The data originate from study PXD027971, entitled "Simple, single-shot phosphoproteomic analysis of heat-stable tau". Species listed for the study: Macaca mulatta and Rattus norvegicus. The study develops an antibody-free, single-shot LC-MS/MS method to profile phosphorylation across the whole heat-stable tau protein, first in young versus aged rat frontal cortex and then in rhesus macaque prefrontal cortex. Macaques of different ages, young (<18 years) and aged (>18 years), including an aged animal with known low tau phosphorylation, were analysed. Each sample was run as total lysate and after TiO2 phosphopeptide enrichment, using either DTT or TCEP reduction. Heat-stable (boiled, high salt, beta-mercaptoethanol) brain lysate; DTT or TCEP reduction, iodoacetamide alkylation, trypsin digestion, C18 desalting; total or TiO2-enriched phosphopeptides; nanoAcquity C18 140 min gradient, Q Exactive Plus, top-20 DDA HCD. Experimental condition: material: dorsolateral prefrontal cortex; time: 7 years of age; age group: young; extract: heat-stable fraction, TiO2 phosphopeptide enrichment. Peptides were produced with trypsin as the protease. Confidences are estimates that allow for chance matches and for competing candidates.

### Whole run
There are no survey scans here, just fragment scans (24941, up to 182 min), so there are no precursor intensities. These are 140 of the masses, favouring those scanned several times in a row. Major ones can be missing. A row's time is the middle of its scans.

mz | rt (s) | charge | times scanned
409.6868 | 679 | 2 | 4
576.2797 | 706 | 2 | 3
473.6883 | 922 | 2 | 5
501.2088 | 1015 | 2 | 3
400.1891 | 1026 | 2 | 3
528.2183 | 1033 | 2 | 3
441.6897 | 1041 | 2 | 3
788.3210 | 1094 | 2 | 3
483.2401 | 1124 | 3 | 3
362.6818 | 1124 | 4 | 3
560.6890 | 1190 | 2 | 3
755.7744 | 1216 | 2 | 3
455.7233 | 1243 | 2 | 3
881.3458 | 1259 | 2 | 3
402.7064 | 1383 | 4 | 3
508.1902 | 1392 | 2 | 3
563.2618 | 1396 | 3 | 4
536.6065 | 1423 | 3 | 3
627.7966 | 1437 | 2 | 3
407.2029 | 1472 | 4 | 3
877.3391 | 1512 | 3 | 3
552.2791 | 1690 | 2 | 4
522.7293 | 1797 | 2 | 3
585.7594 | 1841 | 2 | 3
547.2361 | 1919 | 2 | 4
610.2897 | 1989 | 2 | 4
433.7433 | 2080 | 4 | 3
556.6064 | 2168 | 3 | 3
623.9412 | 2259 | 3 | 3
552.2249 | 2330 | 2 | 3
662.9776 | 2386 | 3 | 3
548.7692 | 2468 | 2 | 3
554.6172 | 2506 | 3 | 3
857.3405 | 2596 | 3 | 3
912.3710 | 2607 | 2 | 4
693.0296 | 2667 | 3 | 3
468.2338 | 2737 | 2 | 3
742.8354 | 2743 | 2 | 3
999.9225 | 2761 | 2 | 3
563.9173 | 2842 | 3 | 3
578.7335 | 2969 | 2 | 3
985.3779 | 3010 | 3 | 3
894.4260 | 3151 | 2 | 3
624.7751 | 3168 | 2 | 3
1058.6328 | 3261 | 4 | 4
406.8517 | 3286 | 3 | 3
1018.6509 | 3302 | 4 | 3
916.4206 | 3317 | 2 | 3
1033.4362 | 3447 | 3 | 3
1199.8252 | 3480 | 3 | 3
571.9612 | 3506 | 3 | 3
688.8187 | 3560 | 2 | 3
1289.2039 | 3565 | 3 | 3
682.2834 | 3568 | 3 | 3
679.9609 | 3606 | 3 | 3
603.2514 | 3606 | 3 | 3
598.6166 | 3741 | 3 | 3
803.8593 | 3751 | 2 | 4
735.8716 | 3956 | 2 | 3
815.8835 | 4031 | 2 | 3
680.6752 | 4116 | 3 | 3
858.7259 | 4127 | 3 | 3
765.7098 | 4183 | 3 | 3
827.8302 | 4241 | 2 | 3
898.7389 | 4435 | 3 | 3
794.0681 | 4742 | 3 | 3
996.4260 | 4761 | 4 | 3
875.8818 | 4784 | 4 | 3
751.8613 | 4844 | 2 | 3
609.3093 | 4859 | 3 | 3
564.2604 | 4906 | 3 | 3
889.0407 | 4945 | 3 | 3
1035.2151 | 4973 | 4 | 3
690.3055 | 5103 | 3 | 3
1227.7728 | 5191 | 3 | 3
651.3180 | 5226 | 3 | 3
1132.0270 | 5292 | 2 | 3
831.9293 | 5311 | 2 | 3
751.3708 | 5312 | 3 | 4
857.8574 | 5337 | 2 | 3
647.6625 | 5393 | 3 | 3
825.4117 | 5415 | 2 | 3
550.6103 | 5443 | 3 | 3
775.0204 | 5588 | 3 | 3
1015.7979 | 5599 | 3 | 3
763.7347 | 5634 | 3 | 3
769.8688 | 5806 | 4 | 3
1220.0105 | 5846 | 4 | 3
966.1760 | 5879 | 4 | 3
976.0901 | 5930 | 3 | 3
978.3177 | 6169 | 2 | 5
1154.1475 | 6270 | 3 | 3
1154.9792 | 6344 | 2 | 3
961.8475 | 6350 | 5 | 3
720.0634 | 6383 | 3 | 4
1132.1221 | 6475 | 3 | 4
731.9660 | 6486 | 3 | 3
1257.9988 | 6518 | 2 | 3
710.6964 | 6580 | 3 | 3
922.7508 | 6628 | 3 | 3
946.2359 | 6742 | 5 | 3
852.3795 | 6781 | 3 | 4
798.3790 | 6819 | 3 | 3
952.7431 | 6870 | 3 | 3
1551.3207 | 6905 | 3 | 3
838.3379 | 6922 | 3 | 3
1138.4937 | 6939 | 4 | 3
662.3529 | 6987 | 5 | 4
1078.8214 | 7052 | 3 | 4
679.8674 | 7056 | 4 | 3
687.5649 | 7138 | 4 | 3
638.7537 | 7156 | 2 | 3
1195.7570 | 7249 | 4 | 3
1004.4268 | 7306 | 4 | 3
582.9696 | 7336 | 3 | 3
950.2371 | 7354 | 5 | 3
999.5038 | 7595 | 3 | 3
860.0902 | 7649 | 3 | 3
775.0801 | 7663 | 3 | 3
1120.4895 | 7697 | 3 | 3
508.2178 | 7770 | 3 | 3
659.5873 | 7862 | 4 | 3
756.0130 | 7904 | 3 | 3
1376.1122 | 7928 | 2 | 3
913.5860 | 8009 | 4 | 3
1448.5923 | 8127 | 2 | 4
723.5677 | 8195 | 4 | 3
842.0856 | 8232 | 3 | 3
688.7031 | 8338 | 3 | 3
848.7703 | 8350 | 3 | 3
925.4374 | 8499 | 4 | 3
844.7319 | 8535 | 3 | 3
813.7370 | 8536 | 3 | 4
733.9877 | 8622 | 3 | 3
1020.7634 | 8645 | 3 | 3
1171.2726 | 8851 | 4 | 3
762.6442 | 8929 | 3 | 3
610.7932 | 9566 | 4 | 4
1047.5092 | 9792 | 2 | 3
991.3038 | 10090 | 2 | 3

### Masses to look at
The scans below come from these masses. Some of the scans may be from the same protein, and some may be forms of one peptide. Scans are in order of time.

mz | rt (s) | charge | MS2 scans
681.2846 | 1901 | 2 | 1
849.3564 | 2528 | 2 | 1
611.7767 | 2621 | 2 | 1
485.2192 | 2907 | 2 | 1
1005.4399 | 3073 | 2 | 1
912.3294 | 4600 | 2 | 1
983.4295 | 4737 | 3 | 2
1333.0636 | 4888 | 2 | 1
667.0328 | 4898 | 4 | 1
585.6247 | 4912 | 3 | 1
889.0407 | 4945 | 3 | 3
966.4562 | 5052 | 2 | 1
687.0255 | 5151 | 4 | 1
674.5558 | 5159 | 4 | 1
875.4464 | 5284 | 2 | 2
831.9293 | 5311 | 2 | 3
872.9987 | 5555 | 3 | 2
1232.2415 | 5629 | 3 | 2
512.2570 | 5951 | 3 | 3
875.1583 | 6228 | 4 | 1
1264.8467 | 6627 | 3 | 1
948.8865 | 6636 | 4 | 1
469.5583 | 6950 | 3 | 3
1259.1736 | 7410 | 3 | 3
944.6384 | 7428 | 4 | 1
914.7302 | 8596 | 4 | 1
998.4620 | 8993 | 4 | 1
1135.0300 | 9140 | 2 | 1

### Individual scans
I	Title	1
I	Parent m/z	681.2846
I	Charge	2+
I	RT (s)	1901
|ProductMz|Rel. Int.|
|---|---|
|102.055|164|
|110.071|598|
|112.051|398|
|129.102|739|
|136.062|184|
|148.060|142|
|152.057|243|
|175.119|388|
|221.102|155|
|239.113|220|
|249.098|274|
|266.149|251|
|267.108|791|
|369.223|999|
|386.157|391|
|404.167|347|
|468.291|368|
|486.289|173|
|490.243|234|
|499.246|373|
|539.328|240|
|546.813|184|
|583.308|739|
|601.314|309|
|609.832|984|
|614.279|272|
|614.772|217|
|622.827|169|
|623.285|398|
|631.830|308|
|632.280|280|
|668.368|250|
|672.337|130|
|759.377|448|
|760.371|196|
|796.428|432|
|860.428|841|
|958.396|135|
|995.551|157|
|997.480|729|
Candidate: EHHTSAYS[Phospho]PPR - 0.98
From: Abscission/NoCut checkpoint regulator (ZFYVE19, A0A1D5QII7)
Peak annotations: 102.055 [a1+] | 110.071 [imm(H)] | 175.119 [y1+] | 239.113 [a2+] | 249.098 [b2-H2O+] | 267.108 [b2+] | 369.223 [y3+] | 386.157 [b3-H2O+] | 404.167 [b3+] | 499.246 [y9-H3PO4++] | 759.377 [y7-H3PO4+] | 860.428 [y8-H3PO4+] | 958.396 [y8+] | 997.480 [y9-H3PO4+]

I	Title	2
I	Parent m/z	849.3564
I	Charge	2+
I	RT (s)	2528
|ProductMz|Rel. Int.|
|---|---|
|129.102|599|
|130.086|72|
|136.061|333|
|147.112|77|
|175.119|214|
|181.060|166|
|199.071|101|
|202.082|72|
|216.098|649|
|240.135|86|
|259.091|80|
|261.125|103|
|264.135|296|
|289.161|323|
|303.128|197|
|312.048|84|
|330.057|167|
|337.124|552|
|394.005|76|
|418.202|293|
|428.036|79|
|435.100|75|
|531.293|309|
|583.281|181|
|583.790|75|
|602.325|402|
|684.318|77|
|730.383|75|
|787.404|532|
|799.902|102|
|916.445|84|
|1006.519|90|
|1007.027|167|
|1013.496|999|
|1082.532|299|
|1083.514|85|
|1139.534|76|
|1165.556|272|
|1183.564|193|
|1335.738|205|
Candidate: SQSNTS[Phospho]PEGQALENR - 0.95
From: SH3 domain-binding protein 5 (SH3BP5, A0A5F8AAH3)
Peak annotations: 175.119 [y1+] | 199.071 [b2-NH3+] | 202.082 [internal SN] | 216.098 [b2+] | 289.161 [y2+] | 303.128 [b3+] | 418.202 [y3+] | 531.293 [y4+] | 602.325 [y5+] | 730.383 [y6+] | 787.404 [y7+] | 916.445 [y8+] | 1013.496 [y9+] | 1183.564 [y11-H3PO4+]

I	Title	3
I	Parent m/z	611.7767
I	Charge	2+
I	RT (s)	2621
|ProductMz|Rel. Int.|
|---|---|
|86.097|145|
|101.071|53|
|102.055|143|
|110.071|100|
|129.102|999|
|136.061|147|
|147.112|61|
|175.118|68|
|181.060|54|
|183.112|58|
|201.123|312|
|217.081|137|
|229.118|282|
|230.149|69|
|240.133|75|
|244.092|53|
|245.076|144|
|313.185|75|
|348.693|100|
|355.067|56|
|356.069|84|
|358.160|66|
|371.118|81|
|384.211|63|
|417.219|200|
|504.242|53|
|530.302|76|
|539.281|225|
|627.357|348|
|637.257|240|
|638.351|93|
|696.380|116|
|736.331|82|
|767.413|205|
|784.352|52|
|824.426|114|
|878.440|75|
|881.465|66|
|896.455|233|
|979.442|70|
Candidate: VEEAS[Phospho]PLGNAR - 0.99
From: peptidylprolyl isomerase (EGK_11758, G7MIY1)
Peak annotations: 86.097 [imm(L/I)] | 102.055 [imm(E)] | 175.118 [y1+] | 201.123 [a2+] | 229.118 [b2+] | 348.693 [y7-H3PO4++] | 358.160 [b3+] | 384.211 [y8-H3PO4++] | 417.219 [y4+] | 530.302 [y5+] | 627.357 [y6+] | 696.380 [y7-H3PO4+] | 767.413 [y8-H3PO4+] | 896.455 [y9-H3PO4+]

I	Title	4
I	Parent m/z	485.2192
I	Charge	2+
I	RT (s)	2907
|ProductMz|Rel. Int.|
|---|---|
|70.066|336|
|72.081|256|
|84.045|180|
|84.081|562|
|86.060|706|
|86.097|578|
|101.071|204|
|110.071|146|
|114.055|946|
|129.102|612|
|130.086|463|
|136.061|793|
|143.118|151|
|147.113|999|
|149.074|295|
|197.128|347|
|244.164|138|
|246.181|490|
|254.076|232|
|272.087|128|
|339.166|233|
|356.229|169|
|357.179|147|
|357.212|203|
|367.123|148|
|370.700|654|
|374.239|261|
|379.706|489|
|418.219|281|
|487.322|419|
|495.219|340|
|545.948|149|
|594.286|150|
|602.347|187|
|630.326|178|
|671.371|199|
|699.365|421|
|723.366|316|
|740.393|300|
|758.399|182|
Candidate: [Acetyl]-ASS[Phospho]DIQVK - 0.85; alternatively [Acetyl]-AS[Phospho]SDIQVK - 0.10
From: Stathmin (Stmn1, P13668, Rattus norvegicus)
Peak annotations, taking the likeliest candidate: 72.081 [imm(V)] | 84.045 [imm(Q-NH3)] | 84.081 [imm(K-NH3)] | 86.060 [a1+] | 86.097 [imm(L/I)] | 101.071 [imm(Q)] | 114.055 [b1+] | 129.102 [y1-H2O+] | 130.086 [y1-NH3+] | 147.113 [y1+] | 244.164 [y4++] | 246.181 [y2+] | 356.229 [y3-H2O+] | 357.212 [y3-NH3+] | 374.239 [y3+] | 379.706 [y7-H3PO4++] | 487.322 [y4+] | 602.347 [y5+] | 671.371 [y6-H3PO4+] | 758.399 [y7-H3PO4+]

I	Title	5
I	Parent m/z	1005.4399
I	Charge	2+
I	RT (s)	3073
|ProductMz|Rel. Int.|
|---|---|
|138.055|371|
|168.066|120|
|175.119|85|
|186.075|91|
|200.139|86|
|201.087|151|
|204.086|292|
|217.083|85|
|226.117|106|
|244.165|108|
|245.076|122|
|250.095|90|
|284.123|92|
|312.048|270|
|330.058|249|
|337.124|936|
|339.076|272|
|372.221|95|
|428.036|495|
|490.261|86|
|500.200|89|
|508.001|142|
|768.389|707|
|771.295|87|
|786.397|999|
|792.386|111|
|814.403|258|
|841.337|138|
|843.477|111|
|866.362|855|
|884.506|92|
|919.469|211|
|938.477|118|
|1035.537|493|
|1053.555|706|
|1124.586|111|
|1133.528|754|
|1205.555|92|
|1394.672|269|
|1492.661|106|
Candidate: AETSEGSGSAPAVPEASAS[Phospho]PK - 0.70; alternatively AETSEGSGSAPAVPEAS[Phospho]ASPK - 0.20
From: Methyl-CpG-binding protein 2 (MECP2, I2CX16)
Peak annotations, taking the likeliest candidate: 201.087 [b2+] | 244.165 [y2+] | 284.123 [b3-H2O+] | 500.200 [b5-H2O+] | 768.389 [y8-H3PO4+] | 866.362 [y8+] | 1035.537 [y11-H3PO4+] | 1133.528 [y11+] | 1492.661 [y16+]

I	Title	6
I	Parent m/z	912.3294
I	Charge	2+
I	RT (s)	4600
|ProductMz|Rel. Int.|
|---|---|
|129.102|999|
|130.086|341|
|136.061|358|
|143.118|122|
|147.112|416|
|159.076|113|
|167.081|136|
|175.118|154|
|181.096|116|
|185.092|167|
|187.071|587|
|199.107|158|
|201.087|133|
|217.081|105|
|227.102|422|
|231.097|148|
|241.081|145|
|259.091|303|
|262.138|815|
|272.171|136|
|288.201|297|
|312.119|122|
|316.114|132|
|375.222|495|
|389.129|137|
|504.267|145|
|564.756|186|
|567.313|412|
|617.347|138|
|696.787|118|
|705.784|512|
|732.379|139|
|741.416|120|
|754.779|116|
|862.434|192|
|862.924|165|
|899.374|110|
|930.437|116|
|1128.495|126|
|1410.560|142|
Candidate: ADEPS[Phospho]SEES[Phospho]DLEIDK - 0.65; alternatively ADEPSS[Phospho]EES[Phospho]DLEIDK - 0.30
From: STI1 domain-containing protein (EGK_03075, G7N3X8)
Peak annotations, taking the likeliest candidate: 129.102 [y1-H2O+] | 130.086 [y1-NH3+] | 147.112 [y1+] | 159.076 [a2+] | 187.071 [b2+] | 199.107 [internal EP-CO] | 217.081 [internal SE] | 227.102 [internal EP] | 231.097 [internal EE-CO] | 241.081 [internal EE-H2O] | 259.091 [internal EE] | 262.138 [y2+] | 316.114 [b3+] | 375.222 [y3+] | 504.267 [y4+] | 617.347 [y5+] | 705.784 [y12-H3PO4++] | 732.379 [y6+] | 754.779 [y12++] | 899.374 [y7+] | 930.437 [y8-H3PO4+] | 1410.560 [y12-H3PO4+]

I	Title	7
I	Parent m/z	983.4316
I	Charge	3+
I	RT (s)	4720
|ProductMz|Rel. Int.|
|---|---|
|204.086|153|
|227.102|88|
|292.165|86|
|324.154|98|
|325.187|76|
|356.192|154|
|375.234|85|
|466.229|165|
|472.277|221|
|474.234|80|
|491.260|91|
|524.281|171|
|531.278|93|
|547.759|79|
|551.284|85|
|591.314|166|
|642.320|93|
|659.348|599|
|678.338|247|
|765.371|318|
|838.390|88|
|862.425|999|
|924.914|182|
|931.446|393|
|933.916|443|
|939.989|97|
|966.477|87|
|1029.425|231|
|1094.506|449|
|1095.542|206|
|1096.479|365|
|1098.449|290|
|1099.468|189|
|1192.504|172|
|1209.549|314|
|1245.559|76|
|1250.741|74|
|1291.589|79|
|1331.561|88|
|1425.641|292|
Candidate: YKAQPAPPELNSESEDYS[Phospho]PSSSETVR - 0.90
From: Serine/threonine-protein kinase DCLK1 (EGK_09235, A0A8J8YF46)
Peak annotations: 227.102 [internal PE] | 292.165 [b2+] | 324.154 [internal PPE] | 375.234 [y3+] | 466.229 [y9-H3PO4++] | 474.234 [b4-NH3+] | 491.260 [b4+] | 547.759 [y10-H3PO4++] | 551.284 [internal PPELN] | 591.314 [y5+] | 642.320 [b6-NH3+] | 659.348 [b6+] | 678.338 [y6+] | 765.371 [y7+] | 862.425 [y8+] | 931.446 [y9-H3PO4+] | 1029.425 [y9+] | 1094.506 [y10-H3PO4+] | 1096.479 [y20-H3PO4++] | 1209.549 [y11-H3PO4+]

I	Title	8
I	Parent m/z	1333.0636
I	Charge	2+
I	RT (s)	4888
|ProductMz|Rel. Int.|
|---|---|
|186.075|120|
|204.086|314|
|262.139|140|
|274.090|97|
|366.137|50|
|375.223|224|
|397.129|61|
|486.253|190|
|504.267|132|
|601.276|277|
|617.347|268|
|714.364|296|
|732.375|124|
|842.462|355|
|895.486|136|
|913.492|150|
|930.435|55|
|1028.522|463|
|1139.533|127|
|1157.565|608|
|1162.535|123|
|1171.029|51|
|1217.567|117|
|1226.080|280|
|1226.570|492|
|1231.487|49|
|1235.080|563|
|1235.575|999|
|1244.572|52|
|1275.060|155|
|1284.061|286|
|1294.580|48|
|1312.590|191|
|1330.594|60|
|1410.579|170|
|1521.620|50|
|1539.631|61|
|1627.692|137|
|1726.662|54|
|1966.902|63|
Candidate: KVEEDLKADEPS[Phospho]SEES[Phospho]DLEIDK - 0.45; alternatively KVEEDLKADEPSS[Phospho]EES[Phospho]DLEIDK - 0.35; alternatively KVEEDLKADEPS[Phospho]S[Phospho]EESDLEIDK - 0.10
From: STI1 domain-containing protein (EGK_03075, G7N3X8)
Peak annotations, taking the likeliest candidate: 262.139 [y2+] | 375.223 [y3+] | 486.253 [b4+] | 504.267 [y4+] | 601.276 [b5+] | 617.347 [y5+] | 714.364 [b6+] | 732.375 [y6+] | 842.462 [b7+] | 895.486 [b8-H2O+] | 913.492 [b8+] | 930.435 [y8-H3PO4+] | 1028.522 [b9+] | 1157.565 [b10+] | 1284.061 [precursor-H3PO4++]

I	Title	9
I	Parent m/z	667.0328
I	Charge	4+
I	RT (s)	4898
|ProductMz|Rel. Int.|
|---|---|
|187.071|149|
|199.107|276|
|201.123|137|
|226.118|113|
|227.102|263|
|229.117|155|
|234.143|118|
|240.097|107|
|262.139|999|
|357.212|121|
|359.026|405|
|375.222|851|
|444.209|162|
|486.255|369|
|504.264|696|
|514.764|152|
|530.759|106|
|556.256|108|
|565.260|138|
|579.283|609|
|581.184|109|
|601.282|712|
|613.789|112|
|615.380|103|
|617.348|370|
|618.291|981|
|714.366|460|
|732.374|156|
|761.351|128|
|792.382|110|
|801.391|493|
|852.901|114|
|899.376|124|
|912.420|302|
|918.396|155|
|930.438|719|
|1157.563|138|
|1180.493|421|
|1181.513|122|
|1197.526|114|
Candidate: KVEEDLKADEPS[Phospho]SEES[Phospho]DLEIDK - 0.55; alternatively KVEEDLKADEPSS[Phospho]EES[Phospho]DLEIDK - 0.45
From: STI1 domain-containing protein (EGK_03075, G7N3X8)
Peak annotations, taking the likeliest candidate: 187.071 [internal AD] | 199.107 [internal EP-CO] | 201.123 [internal VE-CO] | 227.102 [internal EP] | 229.117 [internal VE] | 262.139 [y2+] | 357.212 [b3+] | 375.222 [y3+] | 444.209 [internal KADE] | 486.255 [b4+] | 504.264 [y4+] | 514.764 [b9++] | 579.283 [b10++] | 601.282 [b5+] | 617.348 [y5+] | 714.366 [b6+] | 732.374 [y6+] | 801.391 [y7-H3PO4+] | 899.376 [y7+] | 930.438 [y8-H3PO4+] | 1157.563 [b10+]

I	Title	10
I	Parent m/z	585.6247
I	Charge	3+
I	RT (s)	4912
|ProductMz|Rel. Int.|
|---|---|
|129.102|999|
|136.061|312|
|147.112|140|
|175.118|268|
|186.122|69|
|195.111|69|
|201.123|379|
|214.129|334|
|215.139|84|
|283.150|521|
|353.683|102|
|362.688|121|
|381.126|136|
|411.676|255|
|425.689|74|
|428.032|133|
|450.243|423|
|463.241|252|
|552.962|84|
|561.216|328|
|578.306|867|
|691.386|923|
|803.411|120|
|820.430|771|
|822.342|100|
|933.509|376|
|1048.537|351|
Candidate: RGS[Phospho]PTKDIEIQFQR - 0.99
From: TIAM Rac1 associated GEF 2 (EGK_15234, G7MQ27)
Peak annotations: 175.118 [y1+] | 214.129 [b2+] | 283.150 [b3-H3PO4+] | 362.688 [b7-H3PO4++] | 381.126 [b3+] | 411.676 [b7++] | 450.243 [y3+] | 552.962 [precursor-H3PO4+++] | 561.216 [b5-H2O+] | 578.306 [y4+] | 691.386 [y5+] | 820.430 [y6+] | 822.342 [b7+] | 933.509 [y7+] | 1048.537 [y8+]

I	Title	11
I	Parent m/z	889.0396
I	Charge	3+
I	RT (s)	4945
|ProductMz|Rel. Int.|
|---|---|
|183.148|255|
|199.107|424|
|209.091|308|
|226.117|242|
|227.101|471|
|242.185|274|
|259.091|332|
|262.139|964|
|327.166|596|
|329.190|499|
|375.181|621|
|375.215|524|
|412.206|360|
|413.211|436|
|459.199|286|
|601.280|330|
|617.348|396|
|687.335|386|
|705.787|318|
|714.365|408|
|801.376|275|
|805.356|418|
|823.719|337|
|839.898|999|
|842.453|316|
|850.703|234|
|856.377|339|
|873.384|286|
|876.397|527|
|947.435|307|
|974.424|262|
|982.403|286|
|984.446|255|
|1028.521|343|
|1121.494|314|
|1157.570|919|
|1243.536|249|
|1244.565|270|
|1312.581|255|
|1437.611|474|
Candidate: KVEEDLKADEPSS[Phospho]EES[Phospho]DLEIDK - 0.35; alternatively KVEEDLKADEPS[Phospho]SEES[Phospho]DLEIDK - 0.30; alternatively KVEEDLKADEPS[Phospho]S[Phospho]EESDLEIDK - 0.25
From: STI1 domain-containing protein (EGK_03075, G7N3X8)
Peak annotations, taking the likeliest candidate: 262.139 [y2+] | 601.280 [b5+] | 617.348 [y5+] | 705.787 [y12-H3PO4++] | 714.365 [b6+] | 842.453 [b7+] | 856.377 [precursor-H3PO4+++] | 1028.521 [b9+] | 1157.570 [b10+]

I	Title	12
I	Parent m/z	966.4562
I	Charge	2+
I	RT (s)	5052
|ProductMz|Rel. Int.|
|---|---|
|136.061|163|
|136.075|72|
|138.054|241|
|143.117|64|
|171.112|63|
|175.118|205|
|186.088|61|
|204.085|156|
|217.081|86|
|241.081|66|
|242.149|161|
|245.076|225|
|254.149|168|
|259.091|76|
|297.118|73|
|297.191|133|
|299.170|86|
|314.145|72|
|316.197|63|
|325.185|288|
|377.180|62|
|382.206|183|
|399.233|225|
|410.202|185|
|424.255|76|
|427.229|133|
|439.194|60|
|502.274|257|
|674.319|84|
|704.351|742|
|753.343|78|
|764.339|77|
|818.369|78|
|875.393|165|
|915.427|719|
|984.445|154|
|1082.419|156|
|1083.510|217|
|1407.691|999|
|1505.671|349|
Candidate: GQAGLPGGLVS[Phospho]PGSGDQAQR - 0.99
From: Junctional cadherin 5 associated (EGK_19558, G7N1T2)
Peak annotations: 143.117 [internal GL-CO] | 171.112 [internal GL] | 175.118 [y1+] | 186.088 [b2+] | 242.149 [internal AGL] | 297.118 [b4-NH3+] | 314.145 [b4+] | 325.185 [internal GLPG] | 399.233 [a5+] | 410.202 [b5-NH3+] | 424.255 [internal PGGLV] | 427.229 [b5+] | 502.274 [y4+] | 674.319 [y6+] | 704.351 [y15-H3PO4++] | 753.343 [y15++] | 818.369 [y8+] | 915.427 [y9+] | 984.445 [y10-H3PO4+] | 1082.419 [y10+] | 1083.510 [y11-H3PO4+] | 1407.691 [y15-H3PO4+] | 1505.671 [y15+]

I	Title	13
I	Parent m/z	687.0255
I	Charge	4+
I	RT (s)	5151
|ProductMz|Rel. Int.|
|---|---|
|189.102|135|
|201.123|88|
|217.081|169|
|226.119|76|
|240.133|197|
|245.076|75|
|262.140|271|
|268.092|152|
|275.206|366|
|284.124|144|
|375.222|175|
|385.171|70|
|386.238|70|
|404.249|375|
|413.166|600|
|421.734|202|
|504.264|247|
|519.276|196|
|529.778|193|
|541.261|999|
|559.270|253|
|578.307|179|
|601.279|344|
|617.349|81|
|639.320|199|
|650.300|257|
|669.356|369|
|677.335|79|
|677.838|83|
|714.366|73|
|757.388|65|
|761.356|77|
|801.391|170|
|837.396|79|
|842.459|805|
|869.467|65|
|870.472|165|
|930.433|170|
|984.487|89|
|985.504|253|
Candidate: KVEEDLKADEPS[Phospho]S[Phospho]EES[Phospho]DLEIDK - 0.80; alternatively none of these - 0.20
From: STI1 domain-containing protein (EGK_03075, G7N3X8), if the peptide is right
Peak annotations: 262.140 [y2+] | 375.222 [y3+] | 413.166 [internal ADEP] | 421.734 [b7++] | 504.264 [y4+] | 601.279 [b5+] | 617.349 [y5+] | 714.366 [b6+] | 801.391 [y7-H3PO4+] | 842.459 [b7+] | 930.433 [y8-H3PO4+]

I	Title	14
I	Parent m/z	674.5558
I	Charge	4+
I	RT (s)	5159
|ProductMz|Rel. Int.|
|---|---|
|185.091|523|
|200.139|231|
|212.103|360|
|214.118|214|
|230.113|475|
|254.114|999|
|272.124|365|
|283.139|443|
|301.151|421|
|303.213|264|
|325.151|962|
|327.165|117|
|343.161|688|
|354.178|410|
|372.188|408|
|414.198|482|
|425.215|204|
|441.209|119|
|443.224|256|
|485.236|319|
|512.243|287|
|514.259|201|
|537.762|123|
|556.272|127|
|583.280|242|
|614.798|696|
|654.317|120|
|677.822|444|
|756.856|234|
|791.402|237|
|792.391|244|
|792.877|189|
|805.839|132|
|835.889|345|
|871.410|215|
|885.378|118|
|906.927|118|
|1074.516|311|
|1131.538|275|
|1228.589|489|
Candidate: [Acetyl]-AASAAAASAAAASAASGS[Phospho]PGPGESSAGGEKR - 0.98
From: Transcription intermediary factor 1-beta (TRIM28, F7G9W9)
Peak annotations: 185.091 [b2+] | 212.103 [internal GPG] | 214.118 [internal AAA] | 230.113 [internal ASA] | 254.114 [b3-H2O+] | 272.124 [b3+] | 301.151 [internal ASAA] | 303.213 [y2+] | 325.151 [b4-H2O+] | 343.161 [b4+] | 372.188 [internal GGEK] | 414.198 [b5+] | 485.236 [b6+] | 537.762 [y11++] | 556.272 [b7+] | 614.798 [y13++] | 677.822 [y15-H3PO4++] | 756.856 [y17-H3PO4++] | 791.402 [y8+] | 805.839 [y17++] | 835.889 [y19-H3PO4++] | 871.410 [y20-H3PO4++] | 906.927 [y21-H3PO4++] | 1074.516 [y11+] | 1131.538 [y12+] | 1228.589 [y13+]

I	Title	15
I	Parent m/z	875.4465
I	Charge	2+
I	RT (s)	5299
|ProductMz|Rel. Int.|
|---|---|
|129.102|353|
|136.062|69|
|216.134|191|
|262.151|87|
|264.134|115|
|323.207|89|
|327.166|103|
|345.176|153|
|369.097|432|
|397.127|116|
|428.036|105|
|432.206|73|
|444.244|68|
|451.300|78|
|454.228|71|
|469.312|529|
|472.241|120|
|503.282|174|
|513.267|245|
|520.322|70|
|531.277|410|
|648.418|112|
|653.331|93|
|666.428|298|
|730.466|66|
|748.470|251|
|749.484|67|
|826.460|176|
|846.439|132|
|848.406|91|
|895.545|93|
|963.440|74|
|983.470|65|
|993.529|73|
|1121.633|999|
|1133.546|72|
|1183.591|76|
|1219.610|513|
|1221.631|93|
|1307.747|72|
Candidate: SKESVPEFPLS[Phospho]PPKK - 0.99
From: Stathmin (Stmn1, P13668, Rattus norvegicus)
Peak annotations: 129.102 [y1-H2O+] | 216.134 [b2+] | 323.207 [internal PPK] | 327.166 [b3-H2O+] | 345.176 [b3+] | 432.206 [b4+] | 444.244 [internal KESV] | 451.300 [y4-H2O+] | 469.312 [y4+] | 503.282 [a5+] | 513.267 [b5-H2O+] | 531.277 [b5+] | 748.470 [y7-H3PO4+] | 826.460 [precursor-H3PO4++] | 895.545 [y8-H3PO4+] | 1121.633 [y10-H3PO4+] | 1183.591 [b11-H3PO4+] | 1219.610 [y10+]

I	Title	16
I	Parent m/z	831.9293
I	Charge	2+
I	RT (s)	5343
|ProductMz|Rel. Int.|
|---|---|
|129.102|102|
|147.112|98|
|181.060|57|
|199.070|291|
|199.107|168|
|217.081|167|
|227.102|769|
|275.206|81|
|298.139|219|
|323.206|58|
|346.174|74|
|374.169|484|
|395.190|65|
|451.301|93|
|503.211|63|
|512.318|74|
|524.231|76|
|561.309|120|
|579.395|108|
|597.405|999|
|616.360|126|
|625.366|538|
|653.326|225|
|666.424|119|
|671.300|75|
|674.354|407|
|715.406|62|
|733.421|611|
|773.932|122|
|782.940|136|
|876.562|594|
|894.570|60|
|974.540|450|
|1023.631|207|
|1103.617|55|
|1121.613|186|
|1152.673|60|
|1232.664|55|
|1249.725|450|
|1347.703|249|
Candidate: ESVPEFPLS[Phospho]PPKKK - 0.99
From: Stathmin (Stmn1, P13668, Rattus norvegicus)
Peak annotations: 129.102 [y1-H2O+] | 147.112 [y1+] | 199.070 [b2-H2O+] | 199.107 [internal PE-CO] | 217.081 [b2+] | 227.102 [internal PE] | 275.206 [y2+] | 298.139 [b3-H2O+] | 323.206 [internal PPK] | 374.169 [internal PEF] | 395.190 [b4-H2O+] | 451.301 [internal PPKK] | 512.318 [y9-H3PO4++] | 524.231 [b5-H2O+] | 561.309 [y9++] | 597.405 [y5+] | 625.366 [y11-H3PO4++] | 666.424 [y6-H3PO4+] | 671.300 [b6-H2O+] | 674.354 [y11++] | 782.940 [precursor-H3PO4++] | 876.562 [y8-H3PO4+] | 974.540 [y8+] | 1023.631 [y9-H3PO4+] | 1121.613 [y9+] | 1152.673 [y10-H3PO4+] | 1249.725 [y11-H3PO4+] | 1347.703 [y11+]

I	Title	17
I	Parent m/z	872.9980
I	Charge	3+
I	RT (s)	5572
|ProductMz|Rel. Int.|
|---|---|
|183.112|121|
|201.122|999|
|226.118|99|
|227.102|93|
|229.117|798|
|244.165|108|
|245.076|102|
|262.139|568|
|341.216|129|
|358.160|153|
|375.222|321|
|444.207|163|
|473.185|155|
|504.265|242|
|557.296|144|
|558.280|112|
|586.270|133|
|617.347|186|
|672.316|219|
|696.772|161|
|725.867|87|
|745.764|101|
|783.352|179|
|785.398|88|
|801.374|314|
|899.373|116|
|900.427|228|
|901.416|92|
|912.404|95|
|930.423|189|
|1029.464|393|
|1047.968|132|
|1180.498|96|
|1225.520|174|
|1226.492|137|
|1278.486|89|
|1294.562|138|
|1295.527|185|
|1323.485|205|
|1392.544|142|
Candidate: VEEDLKADEPS[Phospho]S[Phospho]EES[Phospho]DLEIDK - 0.98
From: STI1 domain-containing protein (EGK_03075, G7N3X8)
Peak annotations: 201.122 [a2+] | 227.102 [internal EP] | 229.117 [b2+] | 245.076 [internal ED] | 262.139 [y2+] | 358.160 [b3+] | 375.222 [y3+] | 444.207 [internal KADE] | 473.185 [b4+] | 504.265 [y4+] | 586.270 [b5+] | 617.347 [y5+] | 745.764 [y12-H3PO4++] | 785.398 [b7+] | 899.373 [y7+] | 900.427 [b8+] | 1029.464 [b9+]

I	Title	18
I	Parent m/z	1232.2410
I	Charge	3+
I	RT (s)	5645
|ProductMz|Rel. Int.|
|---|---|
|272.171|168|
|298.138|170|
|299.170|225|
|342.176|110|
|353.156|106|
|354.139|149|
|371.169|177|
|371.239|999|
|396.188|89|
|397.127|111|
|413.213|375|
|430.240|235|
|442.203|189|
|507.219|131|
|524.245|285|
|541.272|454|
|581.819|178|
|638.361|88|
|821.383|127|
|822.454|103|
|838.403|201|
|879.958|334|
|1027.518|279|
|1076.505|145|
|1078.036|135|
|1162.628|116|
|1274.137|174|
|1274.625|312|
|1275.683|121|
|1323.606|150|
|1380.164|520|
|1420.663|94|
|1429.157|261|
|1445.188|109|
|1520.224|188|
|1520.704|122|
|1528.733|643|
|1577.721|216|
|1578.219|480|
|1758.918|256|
Candidate: VAQNQPAEPDASAYTPES[Phospho]PQEELPSRPAPADVPR - 0.90
From: Junctional cadherin 5 associated (EGK_19558, G7N1T2)
Peak annotations: 272.171 [y2+] | 298.138 [internal PAE] | 299.170 [b3+] | 371.169 [internal QNQ] | 371.239 [y3+] | 396.188 [b4-NH3+] | 413.213 [b4+] | 442.203 [internal AQNQ] | 524.245 [b5-NH3+] | 541.272 [b5+] | 581.819 [y11++] | 638.361 [y12++] | 821.383 [b8-NH3+] | 838.403 [b8+] | 879.958 [y16++] | 1027.518 [y19-H3PO4++] | 1076.505 [y19++] | 1078.036 [y20-H3PO4++] | 1162.628 [y11+] | 1380.164 [y26-H3PO4++] | 1429.157 [y26++] | 1520.704 [b29-H3PO4++] | 1528.733 [y29-H3PO4++] | 1577.721 [y29++] | 1578.219 [y29++ 13C] | 1758.918 [y16+]

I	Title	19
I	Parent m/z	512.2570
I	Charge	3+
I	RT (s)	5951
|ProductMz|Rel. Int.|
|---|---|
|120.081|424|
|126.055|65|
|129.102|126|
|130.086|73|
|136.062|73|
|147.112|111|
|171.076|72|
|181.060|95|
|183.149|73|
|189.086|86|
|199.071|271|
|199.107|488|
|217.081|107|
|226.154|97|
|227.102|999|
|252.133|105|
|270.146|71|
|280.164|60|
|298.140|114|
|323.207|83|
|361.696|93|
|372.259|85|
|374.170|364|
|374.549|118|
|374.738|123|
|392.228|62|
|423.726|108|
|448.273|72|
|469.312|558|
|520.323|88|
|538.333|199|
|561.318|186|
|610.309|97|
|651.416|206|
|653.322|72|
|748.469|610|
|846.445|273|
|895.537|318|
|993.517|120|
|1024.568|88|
Compared with scan 16, this peptide measures about 128.09 Da lighter. Recurring here: that scan's b2+ and y1+. Moved by the same mass, divided by the ion's charge: that scan's y5+ to 469.312 (y4+ here), y8+ to 846.445 (y7+ here), y9+ to 993.517 (y8+ here), y11++ to 610.309 (y10++ here).
Candidate: ESVPEFPLS[Phospho]PPKK - 0.99
From: Stathmin (Stmn1, P13668, Rattus norvegicus)
Peak annotations: 120.081 [imm(F)] | 129.102 [y1-H2O+] | 130.086 [y1-NH3+] | 147.112 [y1+] | 189.086 [a2+] | 199.071 [b2-H2O+] | 199.107 [internal PE-CO] | 217.081 [b2+] | 226.154 [internal PK] | 227.102 [internal PE] | 298.140 [b3-H2O+] | 323.207 [internal PPK] | 372.259 [y3+] | 374.170 [internal PEF] | 374.738 [y7-H3PO4++] | 423.726 [y7++] | 448.273 [y8-H3PO4++] | 469.312 [y4+] | 538.333 [y5-H3PO4+] | 561.318 [y10-H3PO4++] | 610.309 [y10++] | 651.416 [y6-H3PO4+] | 748.469 [y7-H3PO4+] | 846.445 [y7+] | 895.537 [y8-H3PO4+] | 993.517 [y8+]

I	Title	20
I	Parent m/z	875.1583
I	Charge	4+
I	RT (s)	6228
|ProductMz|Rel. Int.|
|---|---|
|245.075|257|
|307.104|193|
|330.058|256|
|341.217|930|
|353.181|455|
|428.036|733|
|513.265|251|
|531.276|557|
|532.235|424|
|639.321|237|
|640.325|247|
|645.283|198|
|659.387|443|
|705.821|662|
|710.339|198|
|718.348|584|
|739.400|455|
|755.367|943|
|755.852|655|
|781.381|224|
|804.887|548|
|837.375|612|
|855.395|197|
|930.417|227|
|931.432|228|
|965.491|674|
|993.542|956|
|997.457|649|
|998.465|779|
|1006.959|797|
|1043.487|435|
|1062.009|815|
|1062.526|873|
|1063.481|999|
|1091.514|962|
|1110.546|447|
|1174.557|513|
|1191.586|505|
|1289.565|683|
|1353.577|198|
Candidate: RAPQAFEHSDVDGVVTSTDPVPEPEPS[Phospho]PLESK - 0.45; alternatively RAPQAFEHSDVDGVVTSTDPVPEPEPSPLES[Phospho]K - 0.15; alternatively none of these - 0.40
From: Junctional cadherin 5 associated (EGK_19558, G7N1T2), if the peptide is right
Peak annotations, taking the likeliest candidate: 532.235 [y9++] | 645.283 [y11++] | 705.821 [b13++] | 739.400 [y7-H3PO4+] | 755.367 [b14++] | 804.887 [b15++] | 837.375 [y7+] | 965.491 [y9-H3PO4+] | 998.465 [b19-NH3++] | 1006.959 [b19++] | 1063.481 [y9+] | 1191.586 [y11-H3PO4+] | 1289.565 [y11+]

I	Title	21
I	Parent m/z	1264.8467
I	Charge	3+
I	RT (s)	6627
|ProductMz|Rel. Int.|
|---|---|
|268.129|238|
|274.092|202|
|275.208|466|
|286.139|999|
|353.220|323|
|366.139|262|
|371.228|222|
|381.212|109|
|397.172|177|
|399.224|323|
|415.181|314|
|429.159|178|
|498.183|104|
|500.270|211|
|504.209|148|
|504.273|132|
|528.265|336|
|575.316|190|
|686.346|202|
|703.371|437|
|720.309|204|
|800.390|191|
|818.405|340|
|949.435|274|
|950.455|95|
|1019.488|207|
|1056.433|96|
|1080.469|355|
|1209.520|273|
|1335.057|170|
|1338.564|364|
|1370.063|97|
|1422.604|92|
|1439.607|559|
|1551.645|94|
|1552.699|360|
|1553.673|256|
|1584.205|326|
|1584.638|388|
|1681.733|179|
Candidate: EGVIEPDTDS[Phospho]PQEM[Oxidation]GDENAEITEEMMDQANDKK selected as M+1 - 0.85; alternatively EGVIEPDT[Phospho]DSPQEM[Oxidation]GDENAEITEEMMDQANDKK selected as M+1 - 0.10
From: STI1 domain-containing protein (EGK_03075, G7N3X8)
Peak annotations, taking the likeliest candidate: 268.129 [b3-H2O+] | 275.208 [y2+] | 286.139 [b3+] | 371.228 [a4+] | 381.212 [b4-H2O+] | 399.224 [b4+] | 429.159 [internal PDTD] | 500.270 [a5+] | 504.273 [y4+] | 528.265 [b5+] | 575.316 [y5+] | 686.346 [y6-NH3+] | 703.371 [y6+] | 720.309 [y12++] | 800.390 [y7-H2O+] | 818.405 [y7+] | 949.435 [y8+] | 1080.469 [y9+] | 1209.520 [y10+] | 1335.057 [y23++] | 1338.564 [y11+] | 1422.604 [y12-NH3+] | 1439.607 [y12+] | 1552.699 [y13+] | 1681.733 [y14+]

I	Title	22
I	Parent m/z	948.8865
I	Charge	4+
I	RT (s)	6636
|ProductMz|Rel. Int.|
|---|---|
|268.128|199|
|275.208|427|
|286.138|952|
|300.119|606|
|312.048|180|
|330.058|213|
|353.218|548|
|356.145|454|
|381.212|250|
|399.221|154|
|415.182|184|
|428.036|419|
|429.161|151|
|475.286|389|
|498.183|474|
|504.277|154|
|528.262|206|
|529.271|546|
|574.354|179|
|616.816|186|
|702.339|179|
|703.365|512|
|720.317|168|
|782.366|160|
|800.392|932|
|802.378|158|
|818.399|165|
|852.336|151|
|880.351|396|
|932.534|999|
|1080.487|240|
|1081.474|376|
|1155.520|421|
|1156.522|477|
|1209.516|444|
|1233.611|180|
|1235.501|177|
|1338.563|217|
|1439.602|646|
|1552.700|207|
Candidate: EGVIEPDTDS[Phospho]PQEM[Oxidation]GDENAEITEEMMDQANDKK selected as M+1 - 0.75; alternatively EGVIEPDT[Phospho]DSPQEM[Oxidation]GDENAEITEEMMDQANDKK selected as M+1 - 0.10; alternatively none of these - 0.15
From: STI1 domain-containing protein (EGK_03075, G7N3X8)
Peak annotations, taking the likeliest candidate: 268.128 [b3-H2O+] | 275.208 [y2+] | 286.138 [b3+] | 381.212 [b4-H2O+] | 399.221 [b4+] | 429.161 [internal PDTD] | 504.277 [y4+] | 528.262 [b5+] | 703.365 [y6+] | 720.317 [y12++] | 800.392 [y7-H2O+] | 818.399 [y7+] | 1080.487 [y9+] | 1209.516 [y10+] | 1338.563 [y11+] | 1439.602 [y12+] | 1552.700 [y13+]

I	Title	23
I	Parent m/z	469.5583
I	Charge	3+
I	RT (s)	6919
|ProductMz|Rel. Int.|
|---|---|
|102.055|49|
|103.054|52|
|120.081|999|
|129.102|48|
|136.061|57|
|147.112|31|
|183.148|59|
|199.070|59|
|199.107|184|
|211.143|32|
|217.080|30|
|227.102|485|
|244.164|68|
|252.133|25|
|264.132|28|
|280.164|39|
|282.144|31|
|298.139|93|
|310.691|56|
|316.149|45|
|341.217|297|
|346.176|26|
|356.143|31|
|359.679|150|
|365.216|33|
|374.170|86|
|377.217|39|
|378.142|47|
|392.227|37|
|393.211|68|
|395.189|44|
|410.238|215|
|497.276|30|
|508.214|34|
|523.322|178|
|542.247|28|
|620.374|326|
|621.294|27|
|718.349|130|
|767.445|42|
Compared with scan 19, the neutral mass is about 128.10 Da lighter. The peaks in common include that scan's b2+ and y1+. Moved by the same mass, divided by the ion's charge: that scan's y3+ to 244.164 (y2+ here), y4+ to 341.217 (y3+ here), y7+ to 718.349 (y6+ here), y7++ to 359.679 (y6++ here).
Candidate: ESVPEFPLS[Phospho]PPK - 0.99
From: Stathmin (Stmn1, P13668, Rattus norvegicus)
Peak annotations: 102.055 [a1+] | 120.081 [imm(F)] | 129.102 [y1-H2O+] | 147.112 [y1+] | 183.148 [internal PL-CO] | 199.070 [b2-H2O+] | 199.107 [internal PE-CO] | 211.143 [internal PL] | 217.080 [b2+] | 227.102 [internal PE] | 244.164 [y2+] | 298.139 [b3-H2O+] | 310.691 [y6-H3PO4++] | 316.149 [b3+] | 341.217 [y3+] | 359.679 [y6++] | 374.170 [internal PEF] | 378.142 [internal PLS[Phospho]] | 395.189 [b4-H2O+] | 410.238 [y4-H3PO4+] | 497.276 [y9-H3PO4++] | 508.214 [y4+] | 523.322 [y5-H3PO4+] | 542.247 [b5+] | 620.374 [y6-H3PO4+] | 621.294 [y5+] | 718.349 [y6+] | 767.445 [y7-H3PO4+]

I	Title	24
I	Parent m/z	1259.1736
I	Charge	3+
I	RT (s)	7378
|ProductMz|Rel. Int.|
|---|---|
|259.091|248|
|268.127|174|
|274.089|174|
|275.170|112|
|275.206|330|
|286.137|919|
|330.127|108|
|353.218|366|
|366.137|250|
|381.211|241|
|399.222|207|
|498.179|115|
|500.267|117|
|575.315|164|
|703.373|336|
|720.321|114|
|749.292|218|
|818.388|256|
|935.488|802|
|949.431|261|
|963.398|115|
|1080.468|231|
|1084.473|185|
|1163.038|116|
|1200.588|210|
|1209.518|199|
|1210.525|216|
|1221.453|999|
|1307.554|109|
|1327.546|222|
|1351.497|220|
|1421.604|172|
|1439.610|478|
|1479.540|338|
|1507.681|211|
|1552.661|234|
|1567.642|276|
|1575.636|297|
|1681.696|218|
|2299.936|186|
Candidate: EGVIEPDTDS[Phospho]PQEMGDENAEITEEMMDQANDKK - 0.80; alternatively EGVIEPDT[Phospho]DSPQEMGDENAEITEEMMDQANDKK - 0.05
From: STI1 domain-containing protein (EGK_03075, G7N3X8)
Peak annotations, taking the likeliest candidate: 259.091 [internal EE] | 268.127 [b3-H2O+] | 275.206 [y2+] | 286.137 [b3+] | 381.211 [b4-H2O+] | 399.222 [b4+] | 575.315 [y5+] | 703.373 [y6+] | 720.321 [y12++] | 818.388 [y7+] | 949.431 [y8+] | 1080.468 [y9+] | 1084.473 [y19++] | 1209.518 [y10+] | 1210.525 [y10+ 13C] | 1421.604 [y12-H2O+] | 1439.610 [y12+] | 1552.661 [y13+] | 1567.642 [b15-H3PO4+] | 1575.636 [y28-H3PO4++]

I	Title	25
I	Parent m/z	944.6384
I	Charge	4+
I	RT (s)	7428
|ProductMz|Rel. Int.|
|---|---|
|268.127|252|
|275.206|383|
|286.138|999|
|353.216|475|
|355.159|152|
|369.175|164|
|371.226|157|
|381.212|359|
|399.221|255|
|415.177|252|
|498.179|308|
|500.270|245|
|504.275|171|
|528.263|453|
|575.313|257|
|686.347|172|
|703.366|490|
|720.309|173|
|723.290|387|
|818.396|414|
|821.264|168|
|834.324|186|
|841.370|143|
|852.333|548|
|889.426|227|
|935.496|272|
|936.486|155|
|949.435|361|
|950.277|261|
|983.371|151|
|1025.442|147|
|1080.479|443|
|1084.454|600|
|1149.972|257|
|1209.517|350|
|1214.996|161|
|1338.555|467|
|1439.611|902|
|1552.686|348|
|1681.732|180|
Candidate: EGVIEPDTDS[Phospho]PQEMGDENAEITEEMMDQANDKK - 0.85; alternatively EGVIEPDT[Phospho]DSPQEMGDENAEITEEMMDQANDKK - 0.10
From: STI1 domain-containing protein (EGK_03075, G7N3X8)
Peak annotations, taking the likeliest candidate: 268.127 [b3-H2O+] | 275.206 [y2+] | 286.138 [b3+] | 355.159 [internal PQE] | 371.226 [a4+] | 381.212 [b4-H2O+] | 399.221 [b4+] | 500.270 [a5+] | 504.275 [y4+] | 528.263 [b5+] | 575.313 [y5+] | 686.347 [y6-NH3+] | 703.366 [y6+] | 720.309 [y12++] | 818.396 [y7+] | 841.370 [y14++] | 949.435 [y8+] | 1025.442 [b10-H3PO4+] | 1080.479 [y9+] | 1084.454 [y19++] | 1149.972 [y20++] | 1209.517 [y10+] | 1338.555 [y11+] | 1439.611 [y12+] | 1552.686 [y13+] | 1681.732 [y14+]

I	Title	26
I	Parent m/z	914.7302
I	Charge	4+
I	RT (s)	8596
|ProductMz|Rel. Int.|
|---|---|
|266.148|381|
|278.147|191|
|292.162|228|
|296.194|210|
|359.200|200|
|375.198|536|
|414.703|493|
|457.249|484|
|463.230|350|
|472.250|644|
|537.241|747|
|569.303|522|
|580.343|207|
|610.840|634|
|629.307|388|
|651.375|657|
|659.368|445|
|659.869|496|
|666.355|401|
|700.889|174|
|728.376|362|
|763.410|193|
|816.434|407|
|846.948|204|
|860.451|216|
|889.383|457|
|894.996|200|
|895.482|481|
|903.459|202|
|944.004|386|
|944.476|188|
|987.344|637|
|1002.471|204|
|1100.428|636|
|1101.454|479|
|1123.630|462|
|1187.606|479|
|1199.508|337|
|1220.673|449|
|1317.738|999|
Candidate: NLPVVAPPAPC[Carbamidomethyl]APPPPPPPPPPT[Phospho]PPPLPPASVLSDK - 0.90
From: WAS/WASL interacting protein family member 3 (WIPF3, A0A1D5RB54)
Peak annotations: 266.148 [internal APP] | 292.162 [internal PPP] | 296.194 [internal PVV] | 457.249 [y9++] | 610.840 [y12++] | 659.368 [y13++] | 659.869 [y13++ 13C] | 700.889 [y14-H3PO4++] | 816.434 [y8+] | 846.948 [y16++] | 894.996 [y18-H3PO4++] | 895.482 [y9-H2O+] | 944.004 [y18++] | 1123.630 [y11+] | 1187.606 [b12+] | 1220.673 [y12+] | 1317.738 [y13+]

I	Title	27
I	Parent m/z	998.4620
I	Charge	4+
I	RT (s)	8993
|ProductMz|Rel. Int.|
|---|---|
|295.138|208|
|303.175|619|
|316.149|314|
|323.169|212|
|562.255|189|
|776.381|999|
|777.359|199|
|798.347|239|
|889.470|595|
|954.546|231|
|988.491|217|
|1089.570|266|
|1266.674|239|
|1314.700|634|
Candidate: SYNSS[Phospho]PVTAQEPAHGGMQPDGAIWNPQSLITLSGDQR selected as M+1 - 0.35; alternatively SYNS[Phospho]SPVTAQEPAHGGMQPDGAIWNPQSLITLSGDQR selected as M+1 - 0.10; alternatively S[Phospho]YNSSPVTAQEPAHGGMQPDGAIWNPQSLITLSGDQR selected as M+1 - 0.05; alternatively none of these - 0.50
From: Junctional cadherin 5 associated (EGK_19558, G7N1T2), if the peptide is right
Peak annotations, taking the likeliest candidate: 303.175 [y2+] | 562.255 [y5+] | 776.381 [y7+] | 889.470 [y8+] | 1089.570 [y10+] | 1314.700 [y12+]

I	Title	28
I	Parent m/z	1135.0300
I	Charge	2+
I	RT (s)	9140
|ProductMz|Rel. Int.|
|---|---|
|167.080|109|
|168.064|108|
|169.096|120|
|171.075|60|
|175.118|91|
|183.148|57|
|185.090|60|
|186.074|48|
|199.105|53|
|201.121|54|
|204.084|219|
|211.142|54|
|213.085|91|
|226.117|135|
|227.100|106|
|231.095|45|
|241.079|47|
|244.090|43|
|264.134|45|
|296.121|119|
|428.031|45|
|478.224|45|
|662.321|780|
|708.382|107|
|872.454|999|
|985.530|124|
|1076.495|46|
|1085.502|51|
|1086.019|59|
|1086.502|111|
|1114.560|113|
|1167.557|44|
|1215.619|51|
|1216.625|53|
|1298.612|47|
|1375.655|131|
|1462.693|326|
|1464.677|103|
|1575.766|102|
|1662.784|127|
Candidate: VLS[Phospho]PESLSC[Carbamidomethyl]TEIPIPFNER selected as M+1 - 0.98
From: Junctional cadherin 5 associated (EGK_19558, G7N1T2)
Peak annotations: 175.118 [y1+] | 183.148 [internal IP-CO] | 199.105 [internal PE-CO] | 201.121 [internal SL] | 211.142 [internal IP] | 213.085 [internal TE-H2O] | 227.100 [internal PE] | 231.095 [internal TE] | 244.090 [internal NE] | 662.321 [y5+] | 708.382 [b7-H3PO4+] | 872.454 [y7+] | 985.530 [y8+] | 1215.619 [y10+] | 1216.625 [y10+ 13C] | 1298.612 [b12-H3PO4+] | 1375.655 [y11+] | 1462.693 [y12+] | 1575.766 [y13+] | 1662.784 [y14+]

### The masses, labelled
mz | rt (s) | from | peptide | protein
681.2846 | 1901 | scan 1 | EHHTSAYS[Phospho]PPR | ZFYVE19
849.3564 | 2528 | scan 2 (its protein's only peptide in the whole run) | SQSNTS[Phospho]PEGQALENR | SH3BP5 (rests on one peptide)
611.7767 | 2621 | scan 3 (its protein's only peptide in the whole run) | VEEAS[Phospho]PLGNAR | peptidylprolyl isomerase (G7MIY1) (rests on one peptide)
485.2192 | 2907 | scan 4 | [Acetyl]-ASS[Phospho]DIQVK (site uncertain) | Stmn1
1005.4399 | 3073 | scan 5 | AETSEGSGSAPAVPEASAS[Phospho]PK (site uncertain) | MECP2
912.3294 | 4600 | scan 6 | ADEPS[Phospho]SEES[Phospho]DLEIDK (site uncertain) | STI1 domain-containing protein (G7N3X8)
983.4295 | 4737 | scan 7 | YKAQPAPPELNSESEDYS[Phospho]PSSSETVR | Serine/threonine-protein kinase DCLK1 (A0A8J8YF46)
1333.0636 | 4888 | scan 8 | KVEEDLKADEPS[Phospho]SEES[Phospho]DLEIDK (site uncertain) | STI1 domain-containing protein (G7N3X8)
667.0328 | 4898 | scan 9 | KVEEDLKADEPS[Phospho]SEES[Phospho]DLEIDK (site uncertain) | STI1 domain-containing protein (G7N3X8)
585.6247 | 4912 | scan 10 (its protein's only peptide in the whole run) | RGS[Phospho]PTKDIEIQFQR | TIAM Rac1 associated GEF 2 (G7MQ27) (rests on one peptide)
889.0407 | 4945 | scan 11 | KVEEDLKADEPSS[Phospho]EES[Phospho]DLEIDK (site uncertain) | STI1 domain-containing protein (G7N3X8)
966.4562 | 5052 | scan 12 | GQAGLPGGLVS[Phospho]PGSGDQAQR | Junctional cadherin 5 associated (G7N1T2)
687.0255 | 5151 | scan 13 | KVEEDLKADEPS[Phospho]S[Phospho]EES[Phospho]DLEIDK (uncertain) | STI1 domain-containing protein (G7N3X8), if the peptide is right
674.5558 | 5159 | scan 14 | [Acetyl]-AASAAAASAAAASAASGS[Phospho]PGPGESSAGGEKR | TRIM28
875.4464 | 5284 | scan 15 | SKESVPEFPLS[Phospho]PPKK | Stmn1
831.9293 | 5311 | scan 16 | ESVPEFPLS[Phospho]PPKKK | Stmn1
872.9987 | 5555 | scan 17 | VEEDLKADEPS[Phospho]S[Phospho]EES[Phospho]DLEIDK | STI1 domain-containing protein (G7N3X8)
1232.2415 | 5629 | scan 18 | VAQNQPAEPDASAYTPES[Phospho]PQEELPSRPAPADVPR | Junctional cadherin 5 associated (G7N1T2)
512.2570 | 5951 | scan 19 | ESVPEFPLS[Phospho]PPKK | Stmn1
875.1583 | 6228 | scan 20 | RAPQAFEHSDVDGVVTSTDPVPEPEPS[Phospho]PLESK (only a guess) | Junctional cadherin 5 associated (G7N1T2), if the peptide is right
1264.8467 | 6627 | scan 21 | EGVIEPDTDS[Phospho]PQEM[Oxidation]GDENAEITEEMMDQANDKK selected as M+1 (site uncertain) | STI1 domain-containing protein (G7N3X8)
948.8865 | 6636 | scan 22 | EGVIEPDTDS[Phospho]PQEM[Oxidation]GDENAEITEEMMDQANDKK selected as M+1 (site uncertain) | STI1 domain-containing protein (G7N3X8)
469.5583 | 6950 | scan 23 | ESVPEFPLS[Phospho]PPK | Stmn1
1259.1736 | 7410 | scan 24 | EGVIEPDTDS[Phospho]PQEMGDENAEITEEMMDQANDKK (site uncertain) | STI1 domain-containing protein (G7N3X8)
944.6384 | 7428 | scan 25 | EGVIEPDTDS[Phospho]PQEMGDENAEITEEMMDQANDKK (site uncertain) | STI1 domain-containing protein (G7N3X8)
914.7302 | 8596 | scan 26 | NLPVVAPPAPC[Carbamidomethyl]APPPPPPPPPPT[Phospho]PPPLPPASVLSDK | WIPF3
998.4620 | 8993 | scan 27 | SYNSS[Phospho]PVTAQEPAHGGMQPDGAIWNPQSLITLSGDQR selected as M+1 (only a guess) | Junctional cadherin 5 associated (G7N1T2), if the peptide is right
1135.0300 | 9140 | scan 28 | VLS[Phospho]PESLSC[Carbamidomethyl]TEIPIPFNER selected as M+1 | Junctional cadherin 5 associated (G7N1T2)

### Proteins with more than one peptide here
- Scans 4, 15, 16, 19 and 23: 5 peptides of Stathmin (Stmn1, P13668, Rattus norvegicus). These scans cover residues 2-9 and 28-43 of its 149 residues.
- Scans 6, 8, 9, 11, 17, 21, 22, 24 and 25: 4 peptides of STI1 domain-containing protein (EGK_03075, G7N3X8). These scans cover residues 64-118 of its 371 residues. Scan 13 may belong here too.
- Scans 12, 18 and 28: 3 peptides of Junctional cadherin 5 associated (EGK_19558, G7N1T2). These scans cover residues 235-253, 1103-1136 and 1291-1310 of its 1356 residues. Scans 20 and 27 may belong here too.